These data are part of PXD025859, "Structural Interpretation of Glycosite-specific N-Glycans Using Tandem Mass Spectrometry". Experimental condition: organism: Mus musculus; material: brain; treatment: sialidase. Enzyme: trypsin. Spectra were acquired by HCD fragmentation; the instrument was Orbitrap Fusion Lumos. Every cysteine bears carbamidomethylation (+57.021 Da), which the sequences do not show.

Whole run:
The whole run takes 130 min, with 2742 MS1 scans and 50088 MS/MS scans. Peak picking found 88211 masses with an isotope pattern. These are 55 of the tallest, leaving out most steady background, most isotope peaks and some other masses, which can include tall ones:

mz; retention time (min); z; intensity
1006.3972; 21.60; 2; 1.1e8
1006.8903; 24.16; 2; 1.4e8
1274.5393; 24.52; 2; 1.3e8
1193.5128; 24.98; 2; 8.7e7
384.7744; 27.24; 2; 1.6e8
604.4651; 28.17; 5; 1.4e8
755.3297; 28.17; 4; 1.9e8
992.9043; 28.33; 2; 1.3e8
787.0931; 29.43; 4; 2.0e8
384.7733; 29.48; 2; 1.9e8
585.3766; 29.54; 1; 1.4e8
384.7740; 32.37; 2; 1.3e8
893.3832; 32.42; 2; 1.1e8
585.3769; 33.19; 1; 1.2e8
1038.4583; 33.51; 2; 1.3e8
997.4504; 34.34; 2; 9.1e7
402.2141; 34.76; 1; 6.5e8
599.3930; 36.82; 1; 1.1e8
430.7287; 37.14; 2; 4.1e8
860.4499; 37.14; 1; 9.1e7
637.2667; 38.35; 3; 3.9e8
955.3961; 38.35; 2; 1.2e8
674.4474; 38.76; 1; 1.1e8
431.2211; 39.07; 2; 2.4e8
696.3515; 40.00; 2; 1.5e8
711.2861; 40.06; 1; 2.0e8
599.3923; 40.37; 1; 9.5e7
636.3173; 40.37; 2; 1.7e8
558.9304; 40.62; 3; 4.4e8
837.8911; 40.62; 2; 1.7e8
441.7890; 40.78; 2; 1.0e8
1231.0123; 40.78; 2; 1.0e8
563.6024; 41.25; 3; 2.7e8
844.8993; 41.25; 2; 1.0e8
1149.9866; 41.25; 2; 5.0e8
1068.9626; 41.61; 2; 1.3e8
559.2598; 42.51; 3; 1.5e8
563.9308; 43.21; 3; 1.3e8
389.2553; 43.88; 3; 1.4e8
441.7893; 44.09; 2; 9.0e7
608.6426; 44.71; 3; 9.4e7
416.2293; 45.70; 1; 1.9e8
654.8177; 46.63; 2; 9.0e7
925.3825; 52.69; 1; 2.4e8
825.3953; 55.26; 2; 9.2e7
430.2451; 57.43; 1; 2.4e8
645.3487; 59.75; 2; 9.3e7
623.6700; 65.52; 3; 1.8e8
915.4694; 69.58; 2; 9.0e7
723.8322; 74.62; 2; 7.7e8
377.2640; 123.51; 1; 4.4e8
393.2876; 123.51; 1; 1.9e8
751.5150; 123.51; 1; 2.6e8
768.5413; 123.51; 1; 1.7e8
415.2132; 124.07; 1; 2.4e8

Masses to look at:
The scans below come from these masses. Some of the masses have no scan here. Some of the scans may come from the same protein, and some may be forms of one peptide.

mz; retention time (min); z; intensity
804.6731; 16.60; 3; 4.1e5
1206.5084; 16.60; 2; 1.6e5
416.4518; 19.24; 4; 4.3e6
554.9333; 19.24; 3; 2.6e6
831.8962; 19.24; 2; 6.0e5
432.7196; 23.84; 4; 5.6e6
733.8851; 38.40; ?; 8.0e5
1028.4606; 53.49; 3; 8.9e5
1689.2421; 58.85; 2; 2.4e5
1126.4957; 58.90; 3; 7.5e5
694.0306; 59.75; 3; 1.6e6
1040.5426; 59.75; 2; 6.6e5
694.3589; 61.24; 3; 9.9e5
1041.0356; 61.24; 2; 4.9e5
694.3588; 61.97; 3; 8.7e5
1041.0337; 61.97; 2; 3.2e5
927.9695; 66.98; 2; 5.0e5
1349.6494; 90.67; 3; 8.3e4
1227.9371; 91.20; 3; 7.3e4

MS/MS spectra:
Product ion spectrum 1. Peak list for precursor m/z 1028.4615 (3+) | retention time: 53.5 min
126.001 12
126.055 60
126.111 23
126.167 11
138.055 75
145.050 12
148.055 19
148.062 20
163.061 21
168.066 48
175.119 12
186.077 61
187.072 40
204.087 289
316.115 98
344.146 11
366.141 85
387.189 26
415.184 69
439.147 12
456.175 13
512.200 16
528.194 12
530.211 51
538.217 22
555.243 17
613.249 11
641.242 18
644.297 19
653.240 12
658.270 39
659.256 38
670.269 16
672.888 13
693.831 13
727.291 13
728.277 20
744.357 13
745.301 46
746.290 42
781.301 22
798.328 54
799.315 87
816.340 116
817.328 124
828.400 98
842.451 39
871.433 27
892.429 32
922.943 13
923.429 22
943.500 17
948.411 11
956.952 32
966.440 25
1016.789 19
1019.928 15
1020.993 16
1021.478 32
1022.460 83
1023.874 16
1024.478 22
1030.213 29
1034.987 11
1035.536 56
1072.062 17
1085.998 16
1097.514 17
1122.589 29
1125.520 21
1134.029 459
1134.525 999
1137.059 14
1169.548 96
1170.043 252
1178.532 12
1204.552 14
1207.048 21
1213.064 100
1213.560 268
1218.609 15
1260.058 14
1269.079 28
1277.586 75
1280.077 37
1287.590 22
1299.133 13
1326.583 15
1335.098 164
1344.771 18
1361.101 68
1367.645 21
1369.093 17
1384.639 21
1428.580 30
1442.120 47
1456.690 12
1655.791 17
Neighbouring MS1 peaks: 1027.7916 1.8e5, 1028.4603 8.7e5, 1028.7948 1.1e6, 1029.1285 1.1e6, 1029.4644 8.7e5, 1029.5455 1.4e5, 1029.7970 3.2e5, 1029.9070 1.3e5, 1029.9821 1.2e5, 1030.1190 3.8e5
Identified fragments: [(175.119, "y1"), (1287.590, "y11"), (644.297, "y11^2"), (693.831, "y12^2"), (744.357, "y13^2"), (1655.791, "y15"), (828.400, "y15^2"), (892.429, "y16^2"), (956.952, "y17^2"), (1021.478, "y18^2"), (1085.998, "y19^2"), (1134.525, "y20^2"), (1170.043, "y21^2"), (1213.560, "y22^2"), (1277.586, "y23^2"), (1335.098, "y24^2"), (1384.639, "y25^2"), (923.429, "y25^3"), (966.440, "y26^3"), (187.072, "b2"), (316.115, "b3"), (415.184, "b4"), (530.211, "b5"), (658.270, "b6"), (745.301, "b7"), (816.340, "b8"), (1428.580, "b13"), (1125.520, "y20-18^2"), (1204.552, "y22-18^2"), (1269.079, "y23-17^2"), (1326.583, "y24-17^2"), (512.200, "b5-18"), (641.242, "b6-17"), (727.291, "b7-18"), (728.277, "b7-17"), (798.328, "b8-18"), (799.315, "b8-17"), (387.189, "a4"), (1022.460, "parent-18^3"), (344.146, "int EVD"), (613.249, "int PEQ(deam)EQ")]
Candidate: GEEVDQSAPEQ(deam)EQPATVSHEEEQ(deam)ASTIR (prob. 95%)

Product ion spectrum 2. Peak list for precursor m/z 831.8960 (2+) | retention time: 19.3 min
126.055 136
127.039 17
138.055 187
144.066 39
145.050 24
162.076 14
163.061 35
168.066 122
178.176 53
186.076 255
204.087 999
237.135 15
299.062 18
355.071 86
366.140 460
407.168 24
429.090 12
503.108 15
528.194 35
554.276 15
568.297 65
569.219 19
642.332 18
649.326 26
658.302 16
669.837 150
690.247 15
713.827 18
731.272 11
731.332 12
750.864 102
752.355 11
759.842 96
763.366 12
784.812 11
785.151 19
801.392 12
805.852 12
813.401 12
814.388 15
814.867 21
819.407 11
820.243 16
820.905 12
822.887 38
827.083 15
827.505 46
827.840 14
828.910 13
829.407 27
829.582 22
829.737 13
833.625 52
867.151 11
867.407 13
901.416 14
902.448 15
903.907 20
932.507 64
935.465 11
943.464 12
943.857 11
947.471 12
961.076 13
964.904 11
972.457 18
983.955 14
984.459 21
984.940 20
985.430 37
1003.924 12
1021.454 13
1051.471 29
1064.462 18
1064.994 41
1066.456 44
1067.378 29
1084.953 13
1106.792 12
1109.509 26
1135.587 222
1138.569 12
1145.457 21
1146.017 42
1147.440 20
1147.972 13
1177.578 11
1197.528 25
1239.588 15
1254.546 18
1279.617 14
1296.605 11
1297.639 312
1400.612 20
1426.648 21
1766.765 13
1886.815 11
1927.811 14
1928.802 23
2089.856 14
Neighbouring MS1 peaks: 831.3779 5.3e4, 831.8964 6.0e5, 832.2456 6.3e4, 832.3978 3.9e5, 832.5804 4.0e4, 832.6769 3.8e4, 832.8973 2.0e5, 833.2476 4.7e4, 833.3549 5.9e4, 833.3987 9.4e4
Identified fragments: [(642.332, "y6"), (814.388, "y8"), (901.416, "y9"), (972.457, "y10"), (1109.509, "y11"), (1426.648, "y14"), (713.827, "y14^2"), (763.366, "y15^2"), (237.135, "b2"), (554.276, "b5"), (1021.454, "b10"), (822.887, "parent-18^2")]
Candidate: HVMSVHASGDASHTAR (prob. 90%)

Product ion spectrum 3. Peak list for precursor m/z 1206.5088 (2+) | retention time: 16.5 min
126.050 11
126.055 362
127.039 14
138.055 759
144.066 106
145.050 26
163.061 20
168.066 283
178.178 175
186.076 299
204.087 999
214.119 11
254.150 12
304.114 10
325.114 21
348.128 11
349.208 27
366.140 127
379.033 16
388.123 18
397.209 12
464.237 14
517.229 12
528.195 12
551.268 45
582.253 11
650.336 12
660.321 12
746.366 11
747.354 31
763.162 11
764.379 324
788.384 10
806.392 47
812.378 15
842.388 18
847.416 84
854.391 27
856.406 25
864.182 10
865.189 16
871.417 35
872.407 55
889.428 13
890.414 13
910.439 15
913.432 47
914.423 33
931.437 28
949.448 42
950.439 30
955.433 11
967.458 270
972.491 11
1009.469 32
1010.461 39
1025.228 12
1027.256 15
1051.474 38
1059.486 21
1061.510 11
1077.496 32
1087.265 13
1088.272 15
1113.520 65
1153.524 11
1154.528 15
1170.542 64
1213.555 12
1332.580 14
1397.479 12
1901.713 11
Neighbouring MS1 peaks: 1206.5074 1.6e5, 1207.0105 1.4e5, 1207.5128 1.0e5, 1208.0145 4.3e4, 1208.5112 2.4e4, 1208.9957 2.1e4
Identified fragments: [(349.208, "y3"), (464.237, "y4"), (551.268, "y5"), (650.336, "y6"), (214.119, "b2"), (517.229, "b5"), (138.055, "HexNAc fragment oxonium"), (144.066, "HexNAc fragment oxonium"), (168.066, "HexNAc-2H2O oxonium"), (186.076, "HexNAc-H2O oxonium"), (204.087, "HexNAc oxonium"), (366.140, "HexHexNAc oxonium"), (528.195, "Hex2HexNAc oxonium"), (764.379, "Y0"), (967.458, "Y1"), (1113.520, "Y1+Fuc"), (1170.542, "Y2"), (304.114, "int SDT")]
Candidate: NVSDTTK carrying about 1648 Da of N-glycan of unsettled composition (prob. 90%)

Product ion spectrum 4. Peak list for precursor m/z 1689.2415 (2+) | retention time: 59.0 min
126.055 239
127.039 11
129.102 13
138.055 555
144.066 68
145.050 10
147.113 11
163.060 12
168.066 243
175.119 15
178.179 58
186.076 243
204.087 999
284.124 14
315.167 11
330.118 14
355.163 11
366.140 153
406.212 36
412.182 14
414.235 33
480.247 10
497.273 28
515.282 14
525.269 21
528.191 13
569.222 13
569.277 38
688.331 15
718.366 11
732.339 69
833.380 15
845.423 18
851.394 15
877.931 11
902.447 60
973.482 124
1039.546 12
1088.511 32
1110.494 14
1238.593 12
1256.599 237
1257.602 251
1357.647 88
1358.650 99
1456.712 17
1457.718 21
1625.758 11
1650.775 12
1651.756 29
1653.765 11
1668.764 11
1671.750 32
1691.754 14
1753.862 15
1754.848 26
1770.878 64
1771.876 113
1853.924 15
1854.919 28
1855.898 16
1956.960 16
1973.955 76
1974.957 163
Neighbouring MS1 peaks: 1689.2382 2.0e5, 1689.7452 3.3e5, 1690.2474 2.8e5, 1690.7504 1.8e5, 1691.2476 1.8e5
Identified fragments: [(147.113, "y1"), (406.212, "y3"), (569.277, "y4"), (732.339, "y5"), (845.423, "y6"), (902.447, "y7"), (973.482, "y8"), (1088.511, "y9"), (1256.599, "y11"), (1357.647, "y12"), (1456.712, "y13"), (315.167, "b3"), (414.235, "b4"), (515.282, "b5"), (1039.546, "b11"), (129.102, "y1-18"), (1238.593, "y11-18"), (497.273, "b5-18"), (138.055, "HexNAc fragment oxonium"), (144.066, "HexNAc fragment oxonium"), (168.066, "HexNAc-2H2O oxonium"), (186.076, "HexNAc-H2O oxonium"), (204.087, "HexNAc oxonium"), (366.140, "HexHexNAc oxonium"), (528.191, "Hex2HexNAc oxonium"), (1770.878, "Y0"), (1973.955, "Y1"), (284.124, "int PAD"), (355.163, "int PADA"), (412.182, "int PADAG"), (525.269, "int PADAGI"), (1257.602, "y11 iso1"), (1358.650, "y12 iso1"), (1457.718, "y13 iso1"), (1771.876, "Y0 iso1"), (1974.957, "Y1 iso1")]
Candidate: ISNVTPADAGIYYCVK with an N-glycan of about 1607 Da, composition not settled (prob. 90%)

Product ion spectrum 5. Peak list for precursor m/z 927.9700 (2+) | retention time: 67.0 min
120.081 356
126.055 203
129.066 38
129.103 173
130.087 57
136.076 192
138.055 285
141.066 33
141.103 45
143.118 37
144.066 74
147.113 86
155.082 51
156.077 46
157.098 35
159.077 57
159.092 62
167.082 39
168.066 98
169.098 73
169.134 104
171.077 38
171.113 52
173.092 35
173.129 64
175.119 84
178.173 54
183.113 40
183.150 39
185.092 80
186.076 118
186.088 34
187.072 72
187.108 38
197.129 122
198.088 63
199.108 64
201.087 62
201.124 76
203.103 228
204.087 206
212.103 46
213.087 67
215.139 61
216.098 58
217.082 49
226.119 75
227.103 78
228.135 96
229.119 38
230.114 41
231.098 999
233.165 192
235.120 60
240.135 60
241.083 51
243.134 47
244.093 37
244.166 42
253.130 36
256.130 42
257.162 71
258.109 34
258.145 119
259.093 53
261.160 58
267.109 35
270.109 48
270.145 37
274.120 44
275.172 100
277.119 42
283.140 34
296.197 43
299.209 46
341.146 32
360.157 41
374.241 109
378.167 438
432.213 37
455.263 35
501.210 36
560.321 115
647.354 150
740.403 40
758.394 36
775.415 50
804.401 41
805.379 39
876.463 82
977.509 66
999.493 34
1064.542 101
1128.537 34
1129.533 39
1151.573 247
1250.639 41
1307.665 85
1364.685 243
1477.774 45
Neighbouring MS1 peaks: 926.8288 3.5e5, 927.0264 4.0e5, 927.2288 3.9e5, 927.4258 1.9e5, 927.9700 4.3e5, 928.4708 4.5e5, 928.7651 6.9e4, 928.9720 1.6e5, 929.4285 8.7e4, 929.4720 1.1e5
Identified fragments: [(147.113, "y1"), (275.172, "y2"), (374.241, "y3"), (560.321, "y4"), (647.354, "y5"), (775.415, "y6"), (876.463, "y7"), (977.509, "y8"), (1064.542, "y9"), (1151.573, "y10"), (1250.639, "y11"), (1307.665, "y12"), (1364.685, "y13"), (1477.774, "y14"), (231.098, "b2"), (378.167, "b3"), (129.103, "y1-18"), (130.087, "y1-17"), (257.162, "y2-18"), (258.145, "y2-17"), (213.087, "b2-18"), (360.157, "b3-18"), (203.103, "a2"), (143.118, "int IG-28"), (157.098, "int GV"), (169.098, "int VS-18"), (171.113, "int IG"), (187.108, "int VS"), (198.088, "int QS-18"), (212.103, "int TQ-18"), (216.098, "int QS"), (228.135, "int VQ"), (230.114, "int TQ"), (233.165, "int FI-28"), (261.160, "int FI"), (274.120, "int SW"), (277.119, "int EF"), (120.081, "immonium F"), (159.092, "immonium W")]
Candidate: TEFIGGVSSTTQSWVQK (prob. 99%)

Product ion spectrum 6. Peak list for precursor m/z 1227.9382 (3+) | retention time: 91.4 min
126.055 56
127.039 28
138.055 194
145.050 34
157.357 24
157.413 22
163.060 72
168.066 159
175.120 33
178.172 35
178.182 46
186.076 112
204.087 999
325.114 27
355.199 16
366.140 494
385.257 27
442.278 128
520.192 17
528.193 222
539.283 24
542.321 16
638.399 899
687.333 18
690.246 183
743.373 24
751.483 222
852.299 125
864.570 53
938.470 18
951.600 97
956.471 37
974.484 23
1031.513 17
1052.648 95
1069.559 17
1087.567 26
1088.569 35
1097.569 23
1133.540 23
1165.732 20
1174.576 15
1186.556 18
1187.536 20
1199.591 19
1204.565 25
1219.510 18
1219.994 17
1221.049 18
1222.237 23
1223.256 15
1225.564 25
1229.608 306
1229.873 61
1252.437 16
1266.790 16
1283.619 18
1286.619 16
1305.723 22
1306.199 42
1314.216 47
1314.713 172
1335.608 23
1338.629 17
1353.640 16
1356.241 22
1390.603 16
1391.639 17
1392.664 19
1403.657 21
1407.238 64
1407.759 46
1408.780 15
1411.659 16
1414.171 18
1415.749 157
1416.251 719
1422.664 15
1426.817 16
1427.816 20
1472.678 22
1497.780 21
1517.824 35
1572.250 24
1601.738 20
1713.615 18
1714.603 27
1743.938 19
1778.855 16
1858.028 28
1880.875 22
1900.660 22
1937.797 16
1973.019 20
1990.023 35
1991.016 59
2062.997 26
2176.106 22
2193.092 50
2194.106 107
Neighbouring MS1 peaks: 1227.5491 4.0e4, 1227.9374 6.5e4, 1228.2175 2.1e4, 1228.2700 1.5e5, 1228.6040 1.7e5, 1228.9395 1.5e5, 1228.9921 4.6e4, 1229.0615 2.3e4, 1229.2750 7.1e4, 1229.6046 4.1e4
Identified fragments: [(175.120, "y1"), (385.257, "y3"), (442.278, "y4"), (638.399, "y6"), (751.483, "y7"), (864.570, "y8"), (951.600, "y9"), (1052.648, "y10"), (1165.732, "y11"), (1266.790, "y12"), (1426.817, "y13"), (687.333, "b8"), (974.484, "b11"), (1087.567, "b12"), (1990.023, "b20"), (355.199, "b4-18"), (956.471, "b11-18"), (1069.559, "b12-18"), (138.055, "HexNAc fragment oxonium"), (168.066, "HexNAc-2H2O oxonium"), (186.076, "HexNAc-H2O oxonium"), (204.087, "HexNAc oxonium"), (366.140, "HexHexNAc oxonium"), (528.193, "Hex2HexNAc oxonium"), (1314.216, "Y0^2"), (1415.749, "Y1^2"), (1427.816, "y13 iso1"), (1991.016, "b20 iso1")]
Candidate: SVSVAAGDSTVLN(HexNAc2Hex4)CTLTSLLPVGPIR (prob. 90%)

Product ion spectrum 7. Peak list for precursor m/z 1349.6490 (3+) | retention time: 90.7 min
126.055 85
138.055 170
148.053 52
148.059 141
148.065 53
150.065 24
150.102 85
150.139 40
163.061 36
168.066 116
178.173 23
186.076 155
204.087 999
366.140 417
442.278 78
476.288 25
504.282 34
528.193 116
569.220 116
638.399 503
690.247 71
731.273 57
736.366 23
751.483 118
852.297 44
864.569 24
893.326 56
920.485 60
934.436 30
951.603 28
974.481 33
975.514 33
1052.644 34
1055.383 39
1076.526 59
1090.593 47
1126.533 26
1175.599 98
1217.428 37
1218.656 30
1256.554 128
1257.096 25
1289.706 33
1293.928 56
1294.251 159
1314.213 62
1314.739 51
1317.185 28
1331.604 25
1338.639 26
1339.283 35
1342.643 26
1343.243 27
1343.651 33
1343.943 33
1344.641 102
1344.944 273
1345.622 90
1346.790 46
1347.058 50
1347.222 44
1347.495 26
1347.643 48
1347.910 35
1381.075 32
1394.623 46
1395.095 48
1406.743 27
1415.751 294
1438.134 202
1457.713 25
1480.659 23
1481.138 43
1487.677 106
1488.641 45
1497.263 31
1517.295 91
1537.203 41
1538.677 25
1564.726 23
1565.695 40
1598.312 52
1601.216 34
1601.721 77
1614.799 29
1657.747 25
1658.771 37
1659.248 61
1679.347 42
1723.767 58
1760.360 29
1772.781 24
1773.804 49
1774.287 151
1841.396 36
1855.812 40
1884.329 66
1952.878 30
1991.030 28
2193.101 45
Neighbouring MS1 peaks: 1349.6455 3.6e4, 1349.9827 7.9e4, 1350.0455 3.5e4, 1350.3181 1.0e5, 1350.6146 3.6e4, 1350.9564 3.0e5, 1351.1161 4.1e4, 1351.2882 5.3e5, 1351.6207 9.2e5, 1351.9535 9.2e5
Identified fragments: [(442.278, "y4"), (638.399, "y6"), (751.483, "y7"), (864.569, "y8"), (951.603, "y9"), (1052.644, "y10"), (974.481, "b11"), (138.055, "HexNAc fragment oxonium"), (168.066, "HexNAc-2H2O oxonium"), (186.076, "HexNAc-H2O oxonium"), (204.087, "HexNAc oxonium"), (366.140, "HexHexNAc oxonium"), (528.193, "Hex2HexNAc oxonium"), (1314.213, "Y0^2"), (1415.751, "Y1^2"), (1517.295, "Y2^2"), (1598.312, "Y3^2"), (1679.347, "Y4^2"), (1760.360, "Y5^2")]
Candidate: SVSVAAGDSTVLN(HexNAc3Hex5)CTLTSLLPVGPIR (prob. 90%)

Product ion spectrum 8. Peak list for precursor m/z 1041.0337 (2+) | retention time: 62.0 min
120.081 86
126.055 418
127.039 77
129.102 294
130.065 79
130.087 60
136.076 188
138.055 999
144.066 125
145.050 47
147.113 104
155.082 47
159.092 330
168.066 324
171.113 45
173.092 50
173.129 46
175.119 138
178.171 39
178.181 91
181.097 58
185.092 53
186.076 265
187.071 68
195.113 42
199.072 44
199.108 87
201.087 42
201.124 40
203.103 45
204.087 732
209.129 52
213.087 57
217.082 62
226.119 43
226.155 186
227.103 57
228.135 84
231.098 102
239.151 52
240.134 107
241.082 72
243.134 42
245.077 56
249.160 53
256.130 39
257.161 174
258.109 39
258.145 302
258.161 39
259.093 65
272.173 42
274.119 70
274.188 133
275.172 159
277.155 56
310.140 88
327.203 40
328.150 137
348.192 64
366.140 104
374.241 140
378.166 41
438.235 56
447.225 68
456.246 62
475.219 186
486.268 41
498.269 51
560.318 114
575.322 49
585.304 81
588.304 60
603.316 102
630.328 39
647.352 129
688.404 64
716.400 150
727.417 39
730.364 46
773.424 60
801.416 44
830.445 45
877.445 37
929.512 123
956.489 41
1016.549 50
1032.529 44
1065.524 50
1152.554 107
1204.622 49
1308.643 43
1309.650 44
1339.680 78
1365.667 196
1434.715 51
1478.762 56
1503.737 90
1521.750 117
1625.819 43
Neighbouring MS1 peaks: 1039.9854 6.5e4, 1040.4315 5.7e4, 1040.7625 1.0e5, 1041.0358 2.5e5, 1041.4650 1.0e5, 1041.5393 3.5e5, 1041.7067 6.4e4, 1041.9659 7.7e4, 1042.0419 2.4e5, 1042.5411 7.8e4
Relative to scan 5, the neutral mass is about 226.13 Da heavier. The peaks in common include that scan's y1, y2, y3, y4 and y5.
Identified fragments: [(147.113, "y1"), (275.172, "y2"), (374.241, "y3"), (560.318, "y4"), (647.352, "y5"), (877.445, "y7"), (1065.524, "y9"), (1152.554, "y10"), (1308.643, "y12"), (1365.667, "y13"), (1478.762, "y14"), (1625.819, "y15"), (226.155, "b2"), (327.203, "b3"), (456.246, "b4"), (603.316, "b5"), (716.400, "b6"), (773.424, "b7"), (830.445, "b8"), (929.512, "b9"), (1016.549, "b10"), (1204.622, "b12"), (1434.715, "b14"), (1521.750, "b15"), (129.102, "y1-18"), (130.087, "y1-17"), (257.161, "y2-18"), (258.145, "y2-17"), (630.328, "y5-17"), (209.129, "b2-17"), (438.235, "b4-18"), (585.304, "b5-18"), (1503.737, "b15-18"), (575.322, "a5"), (688.404, "a6"), (1032.529, "parent-17^2"), (228.135, "int IGG"), (310.140, "int PTE-18"), (328.150, "int PTE"), (378.166, "int TEF"), (447.225, "int EFIG"), (475.219, "int PTEF"), (588.304, "int PTEFI"), (120.081, "immonium F"), (159.092, "immonium W"), (1309.650, "y12 iso1")]
Candidate: KPTEFIGGVSSTTQ(deam)SWVQK (prob. 98%)

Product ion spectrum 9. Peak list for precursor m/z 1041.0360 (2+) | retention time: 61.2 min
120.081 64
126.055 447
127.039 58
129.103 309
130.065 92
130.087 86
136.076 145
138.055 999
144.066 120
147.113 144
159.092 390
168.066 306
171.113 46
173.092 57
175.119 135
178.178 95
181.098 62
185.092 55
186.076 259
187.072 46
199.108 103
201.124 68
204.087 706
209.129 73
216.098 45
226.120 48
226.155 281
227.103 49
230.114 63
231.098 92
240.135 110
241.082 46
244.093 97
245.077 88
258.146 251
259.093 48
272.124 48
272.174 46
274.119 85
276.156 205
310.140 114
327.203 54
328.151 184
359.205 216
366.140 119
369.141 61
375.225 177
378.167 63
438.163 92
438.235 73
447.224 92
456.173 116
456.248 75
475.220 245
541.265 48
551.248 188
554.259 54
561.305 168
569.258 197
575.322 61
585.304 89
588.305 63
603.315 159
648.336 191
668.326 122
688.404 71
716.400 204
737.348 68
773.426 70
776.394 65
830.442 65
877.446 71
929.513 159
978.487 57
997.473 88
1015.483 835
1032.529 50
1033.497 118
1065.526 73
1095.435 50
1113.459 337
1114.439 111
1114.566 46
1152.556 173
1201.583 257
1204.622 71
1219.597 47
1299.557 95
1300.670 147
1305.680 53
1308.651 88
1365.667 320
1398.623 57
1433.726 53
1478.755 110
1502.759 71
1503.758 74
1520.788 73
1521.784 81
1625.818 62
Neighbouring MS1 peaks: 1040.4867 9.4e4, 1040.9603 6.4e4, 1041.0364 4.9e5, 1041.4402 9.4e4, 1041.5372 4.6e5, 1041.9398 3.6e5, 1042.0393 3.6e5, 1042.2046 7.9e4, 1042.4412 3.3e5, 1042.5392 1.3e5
The same precursor as scan 8. A modification may sit on another residue here, which would move the fragments between the two sites. The peaks in common include that scan's y1, y7, y9, y10, y12, y13, y14 and y15.
Identified fragments: [(147.113, "y1"), (276.156, "y2"), (375.225, "y3"), (561.305, "y4"), (648.336, "y5"), (776.394, "y6"), (877.446, "y7"), (978.487, "y8"), (1065.526, "y9"), (1152.556, "y10"), (1308.651, "y12"), (1365.667, "y13"), (1478.755, "y14"), (1625.818, "y15"), (226.155, "b2"), (327.203, "b3"), (456.248, "b4"), (603.315, "b5"), (716.400, "b6"), (773.426, "b7"), (830.442, "b8"), (929.513, "b9"), (1204.622, "b12"), (1305.680, "b13"), (1433.726, "b14"), (129.103, "y1-18"), (130.087, "y1-17"), (258.146, "y2-18"), (209.129, "b2-17"), (438.235, "b4-18"), (585.304, "b5-18"), (1502.759, "b15-18"), (575.322, "a5"), (688.404, "a6"), (1032.529, "parent-17^2"), (310.140, "int PTE-18"), (328.151, "int PTE"), (378.167, "int TEF"), (447.224, "int EFIG"), (475.220, "int PTEF"), (588.305, "int PTEFI"), (120.081, "immonium F"), (159.092, "immonium W"), (1503.758, "b15-18 iso1")]
Candidate: KPTEFIGGVSSTTQSWVQ(deam)K (prob. 99%)

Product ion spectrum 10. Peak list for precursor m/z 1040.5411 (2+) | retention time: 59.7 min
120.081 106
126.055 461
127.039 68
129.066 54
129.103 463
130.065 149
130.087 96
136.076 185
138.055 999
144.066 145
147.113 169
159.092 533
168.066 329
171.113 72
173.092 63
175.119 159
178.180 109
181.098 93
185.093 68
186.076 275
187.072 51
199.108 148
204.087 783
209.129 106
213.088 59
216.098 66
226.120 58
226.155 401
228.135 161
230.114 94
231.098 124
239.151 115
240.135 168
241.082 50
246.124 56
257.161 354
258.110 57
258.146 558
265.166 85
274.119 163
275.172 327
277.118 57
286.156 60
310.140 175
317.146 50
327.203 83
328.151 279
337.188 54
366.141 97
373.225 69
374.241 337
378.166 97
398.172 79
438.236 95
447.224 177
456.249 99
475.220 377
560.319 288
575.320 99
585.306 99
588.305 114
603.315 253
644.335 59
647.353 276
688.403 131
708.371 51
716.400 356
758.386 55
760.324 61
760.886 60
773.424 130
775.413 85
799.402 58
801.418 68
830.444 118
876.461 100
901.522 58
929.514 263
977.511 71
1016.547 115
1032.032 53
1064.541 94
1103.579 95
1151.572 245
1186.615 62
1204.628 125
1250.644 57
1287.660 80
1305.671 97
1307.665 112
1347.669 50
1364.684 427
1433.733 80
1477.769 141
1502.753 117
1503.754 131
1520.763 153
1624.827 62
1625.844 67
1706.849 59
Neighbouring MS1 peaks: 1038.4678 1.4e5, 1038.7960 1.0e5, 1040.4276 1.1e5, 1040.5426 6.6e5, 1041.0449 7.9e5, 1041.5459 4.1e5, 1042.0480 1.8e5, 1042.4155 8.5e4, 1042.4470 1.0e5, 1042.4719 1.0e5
Relative to scan 8, this peptide measures about 0.99 Da lighter. The peaks in common include scan 8's b9, b10, b12, y1, y2, y3, y4 and y5. Shifted by that mass: that scan's b14 to 1433.733, b15 to 1520.763, y7 to 876.461, y9 to 1064.541, y10 to 1151.572.
Identified fragments: [(147.113, "y1"), (275.172, "y2"), (374.241, "y3"), (560.319, "y4"), (647.353, "y5"), (775.413, "y6"), (876.461, "y7"), (977.511, "y8"), (1064.541, "y9"), (1151.572, "y10"), (1250.644, "y11"), (1307.665, "y12"), (1364.684, "y13"), (1477.769, "y14"), (1624.827, "y15"), (226.155, "b2"), (327.203, "b3"), (456.249, "b4"), (603.315, "b5"), (716.400, "b6"), (773.424, "b7"), (830.444, "b8"), (929.514, "b9"), (1016.547, "b10"), (1103.579, "b11"), (1204.628, "b12"), (1305.671, "b13"), (1433.733, "b14"), (1520.763, "b15"), (760.886, "b15^2"), (1706.849, "b16"), (129.103, "y1-18"), (130.087, "y1-17"), (257.161, "y2-18"), (258.146, "y2-17"), (758.386, "y6-17"), (1347.669, "y13-17"), (209.129, "b2-17"), (438.236, "b4-18"), (585.306, "b5-18"), (1186.615, "b12-18"), (1287.660, "b13-18"), (644.335, "b13-18^2"), (708.371, "b14-18^2"), (1502.753, "b15-18"), (575.320, "a5"), (688.403, "a6"), (901.522, "a9"), (1032.032, "parent-17^2"), (171.113, "int IG"), (181.098, "int PT-18"), (199.108, "int PT"), (213.088, "int TE-18"), (216.098, "int QS"), (228.135, "int VQ"), (230.114, "int TQ"), (231.098, "int TE"), (246.124, "int SW-28"), (274.119, "int SW"), (277.118, "int EF"), (286.156, "int WV"), (310.140, "int PTE-18"), (317.146, "int TQS"), (328.151, "int PTE"), (378.166, "int TEF"), (447.224, "int EFIG"), (475.220, "int PTEF"), (588.305, "int PTEFI"), (120.081, "immonium F"), (159.092, "immonium W"), (1503.754, "b15-18 iso1"), (1625.844, "y15 iso1")]
Candidate: KPTEFIGGVSSTTQSWVQK (prob. 99%)

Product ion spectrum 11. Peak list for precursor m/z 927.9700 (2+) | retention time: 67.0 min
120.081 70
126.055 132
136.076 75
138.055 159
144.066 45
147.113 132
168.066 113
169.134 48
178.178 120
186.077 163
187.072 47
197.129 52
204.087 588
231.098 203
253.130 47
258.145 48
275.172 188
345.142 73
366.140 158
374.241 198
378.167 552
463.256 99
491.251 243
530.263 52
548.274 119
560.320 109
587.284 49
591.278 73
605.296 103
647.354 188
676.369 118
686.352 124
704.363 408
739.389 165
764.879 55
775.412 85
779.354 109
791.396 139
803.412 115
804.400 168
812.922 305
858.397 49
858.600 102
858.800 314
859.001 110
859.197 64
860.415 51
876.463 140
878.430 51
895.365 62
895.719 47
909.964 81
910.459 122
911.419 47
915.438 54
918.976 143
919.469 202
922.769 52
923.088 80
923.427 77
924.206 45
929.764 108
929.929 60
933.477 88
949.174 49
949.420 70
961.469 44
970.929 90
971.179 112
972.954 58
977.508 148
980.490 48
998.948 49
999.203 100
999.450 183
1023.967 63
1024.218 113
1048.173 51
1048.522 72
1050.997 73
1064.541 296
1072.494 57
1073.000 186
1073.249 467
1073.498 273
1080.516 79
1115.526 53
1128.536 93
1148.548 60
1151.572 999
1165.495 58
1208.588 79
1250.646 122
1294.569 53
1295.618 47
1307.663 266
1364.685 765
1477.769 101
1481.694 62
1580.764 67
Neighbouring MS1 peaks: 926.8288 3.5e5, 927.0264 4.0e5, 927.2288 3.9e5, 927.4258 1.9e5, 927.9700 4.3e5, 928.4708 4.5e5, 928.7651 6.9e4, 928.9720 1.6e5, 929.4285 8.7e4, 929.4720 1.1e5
The same precursor as scan 5 and at about the same time. The peaks in common include that scan's y7, y8, y9, y10, y11, y12, y13 and y14.
Identified fragments: [(147.113, "y1"), (275.172, "y2"), (374.241, "y3"), (560.320, "y4"), (647.354, "y5"), (775.412, "y6"), (876.463, "y7"), (977.508, "y8"), (1064.541, "y9"), (1151.572, "y10"), (1250.646, "y11"), (1307.663, "y12"), (1364.685, "y13"), (1477.769, "y14"), (739.389, "y14^2"), (812.922, "y15^2"), (231.098, "b2"), (378.167, "b3"), (491.251, "b4"), (548.274, "b5"), (605.296, "b6"), (704.363, "b7"), (791.396, "b8"), (878.430, "b9"), (1080.516, "b11"), (1208.588, "b12"), (1295.618, "b13"), (1481.694, "b14"), (1580.764, "b15"), (258.145, "y2-17"), (530.263, "b5-18"), (587.284, "b6-18"), (686.352, "b7-18"), (860.415, "b9-18"), (961.469, "b10-18"), (463.256, "a4"), (676.369, "a7"), (120.081, "immonium F")]
Candidate: TEFIGGVSSTTQSWVQK (prob. 99%)

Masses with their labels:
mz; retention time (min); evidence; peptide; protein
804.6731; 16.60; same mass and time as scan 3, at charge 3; NVSDTTK, glycosylated (about 1648 Da of glycan, composition uncertain); Sirpa
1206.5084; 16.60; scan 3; NVSDTTK with an N-glycan of about 1648 Da, composition not settled; Sirpa
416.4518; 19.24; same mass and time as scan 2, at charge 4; HVMSVHASGDASHTAR; Epb41l3
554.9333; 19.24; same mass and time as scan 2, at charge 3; HVMSVHASGDASHTAR; Epb41l3
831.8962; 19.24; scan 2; HVMSVHASGDASHTAR; Epb41l3
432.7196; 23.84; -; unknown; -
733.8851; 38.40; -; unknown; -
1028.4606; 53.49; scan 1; GEEVDQSAPEQ(deam)EQPATVSHEEEQ(deam)ASTIR; Epb41l3
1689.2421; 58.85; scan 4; ISNVTPADAGIYYCVK with an N-glycan of about 1607 Da, composition not settled; Sirpa
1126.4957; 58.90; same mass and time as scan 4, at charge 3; ISNVTPADAGIYYCVK carrying about 1607 Da of N-glycan of unsettled composition; Sirpa
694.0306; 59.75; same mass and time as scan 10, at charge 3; KPTEFIGGVSSTTQSWVQK; Epb41l3
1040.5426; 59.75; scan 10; KPTEFIGGVSSTTQSWVQK; Epb41l3
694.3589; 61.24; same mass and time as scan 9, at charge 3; KPTEFIGGVSSTTQSWVQ(deam)K; Epb41l3
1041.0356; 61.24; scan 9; KPTEFIGGVSSTTQSWVQ(deam)K; Epb41l3
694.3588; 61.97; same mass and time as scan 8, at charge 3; KPTEFIGGVSSTTQ(deam)SWVQK; Epb41l3
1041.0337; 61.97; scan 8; KPTEFIGGVSSTTQ(deam)SWVQK; Epb41l3
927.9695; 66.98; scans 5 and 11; TEFIGGVSSTTQSWVQK; Epb41l3
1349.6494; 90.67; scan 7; SVSVAAGDSTVLN(HexNAc3Hex5)CTLTSLLPVGPIR; Sirpa
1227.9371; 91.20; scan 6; SVSVAAGDSTVLN(HexNAc2Hex4)CTLTSLLPVGPIR; Sirpa

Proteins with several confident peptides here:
- Scans 1, 2, 5, 8, 9, 10 and 11: 4 peptides of Band 4.1-like protein 3 (Epb41l3, Q9WV92). These scans cover residues 646-664, 701-716 and 750-777 of its 929 residues.
- Scans 3, 4, 6 and 7: 3 peptides of Tyrosine-protein phosphatase non-receptor type substrate 1 (Sirpa, P97797). These scans cover residues 42-67, 92-98 and 108-123 of its 513 residues.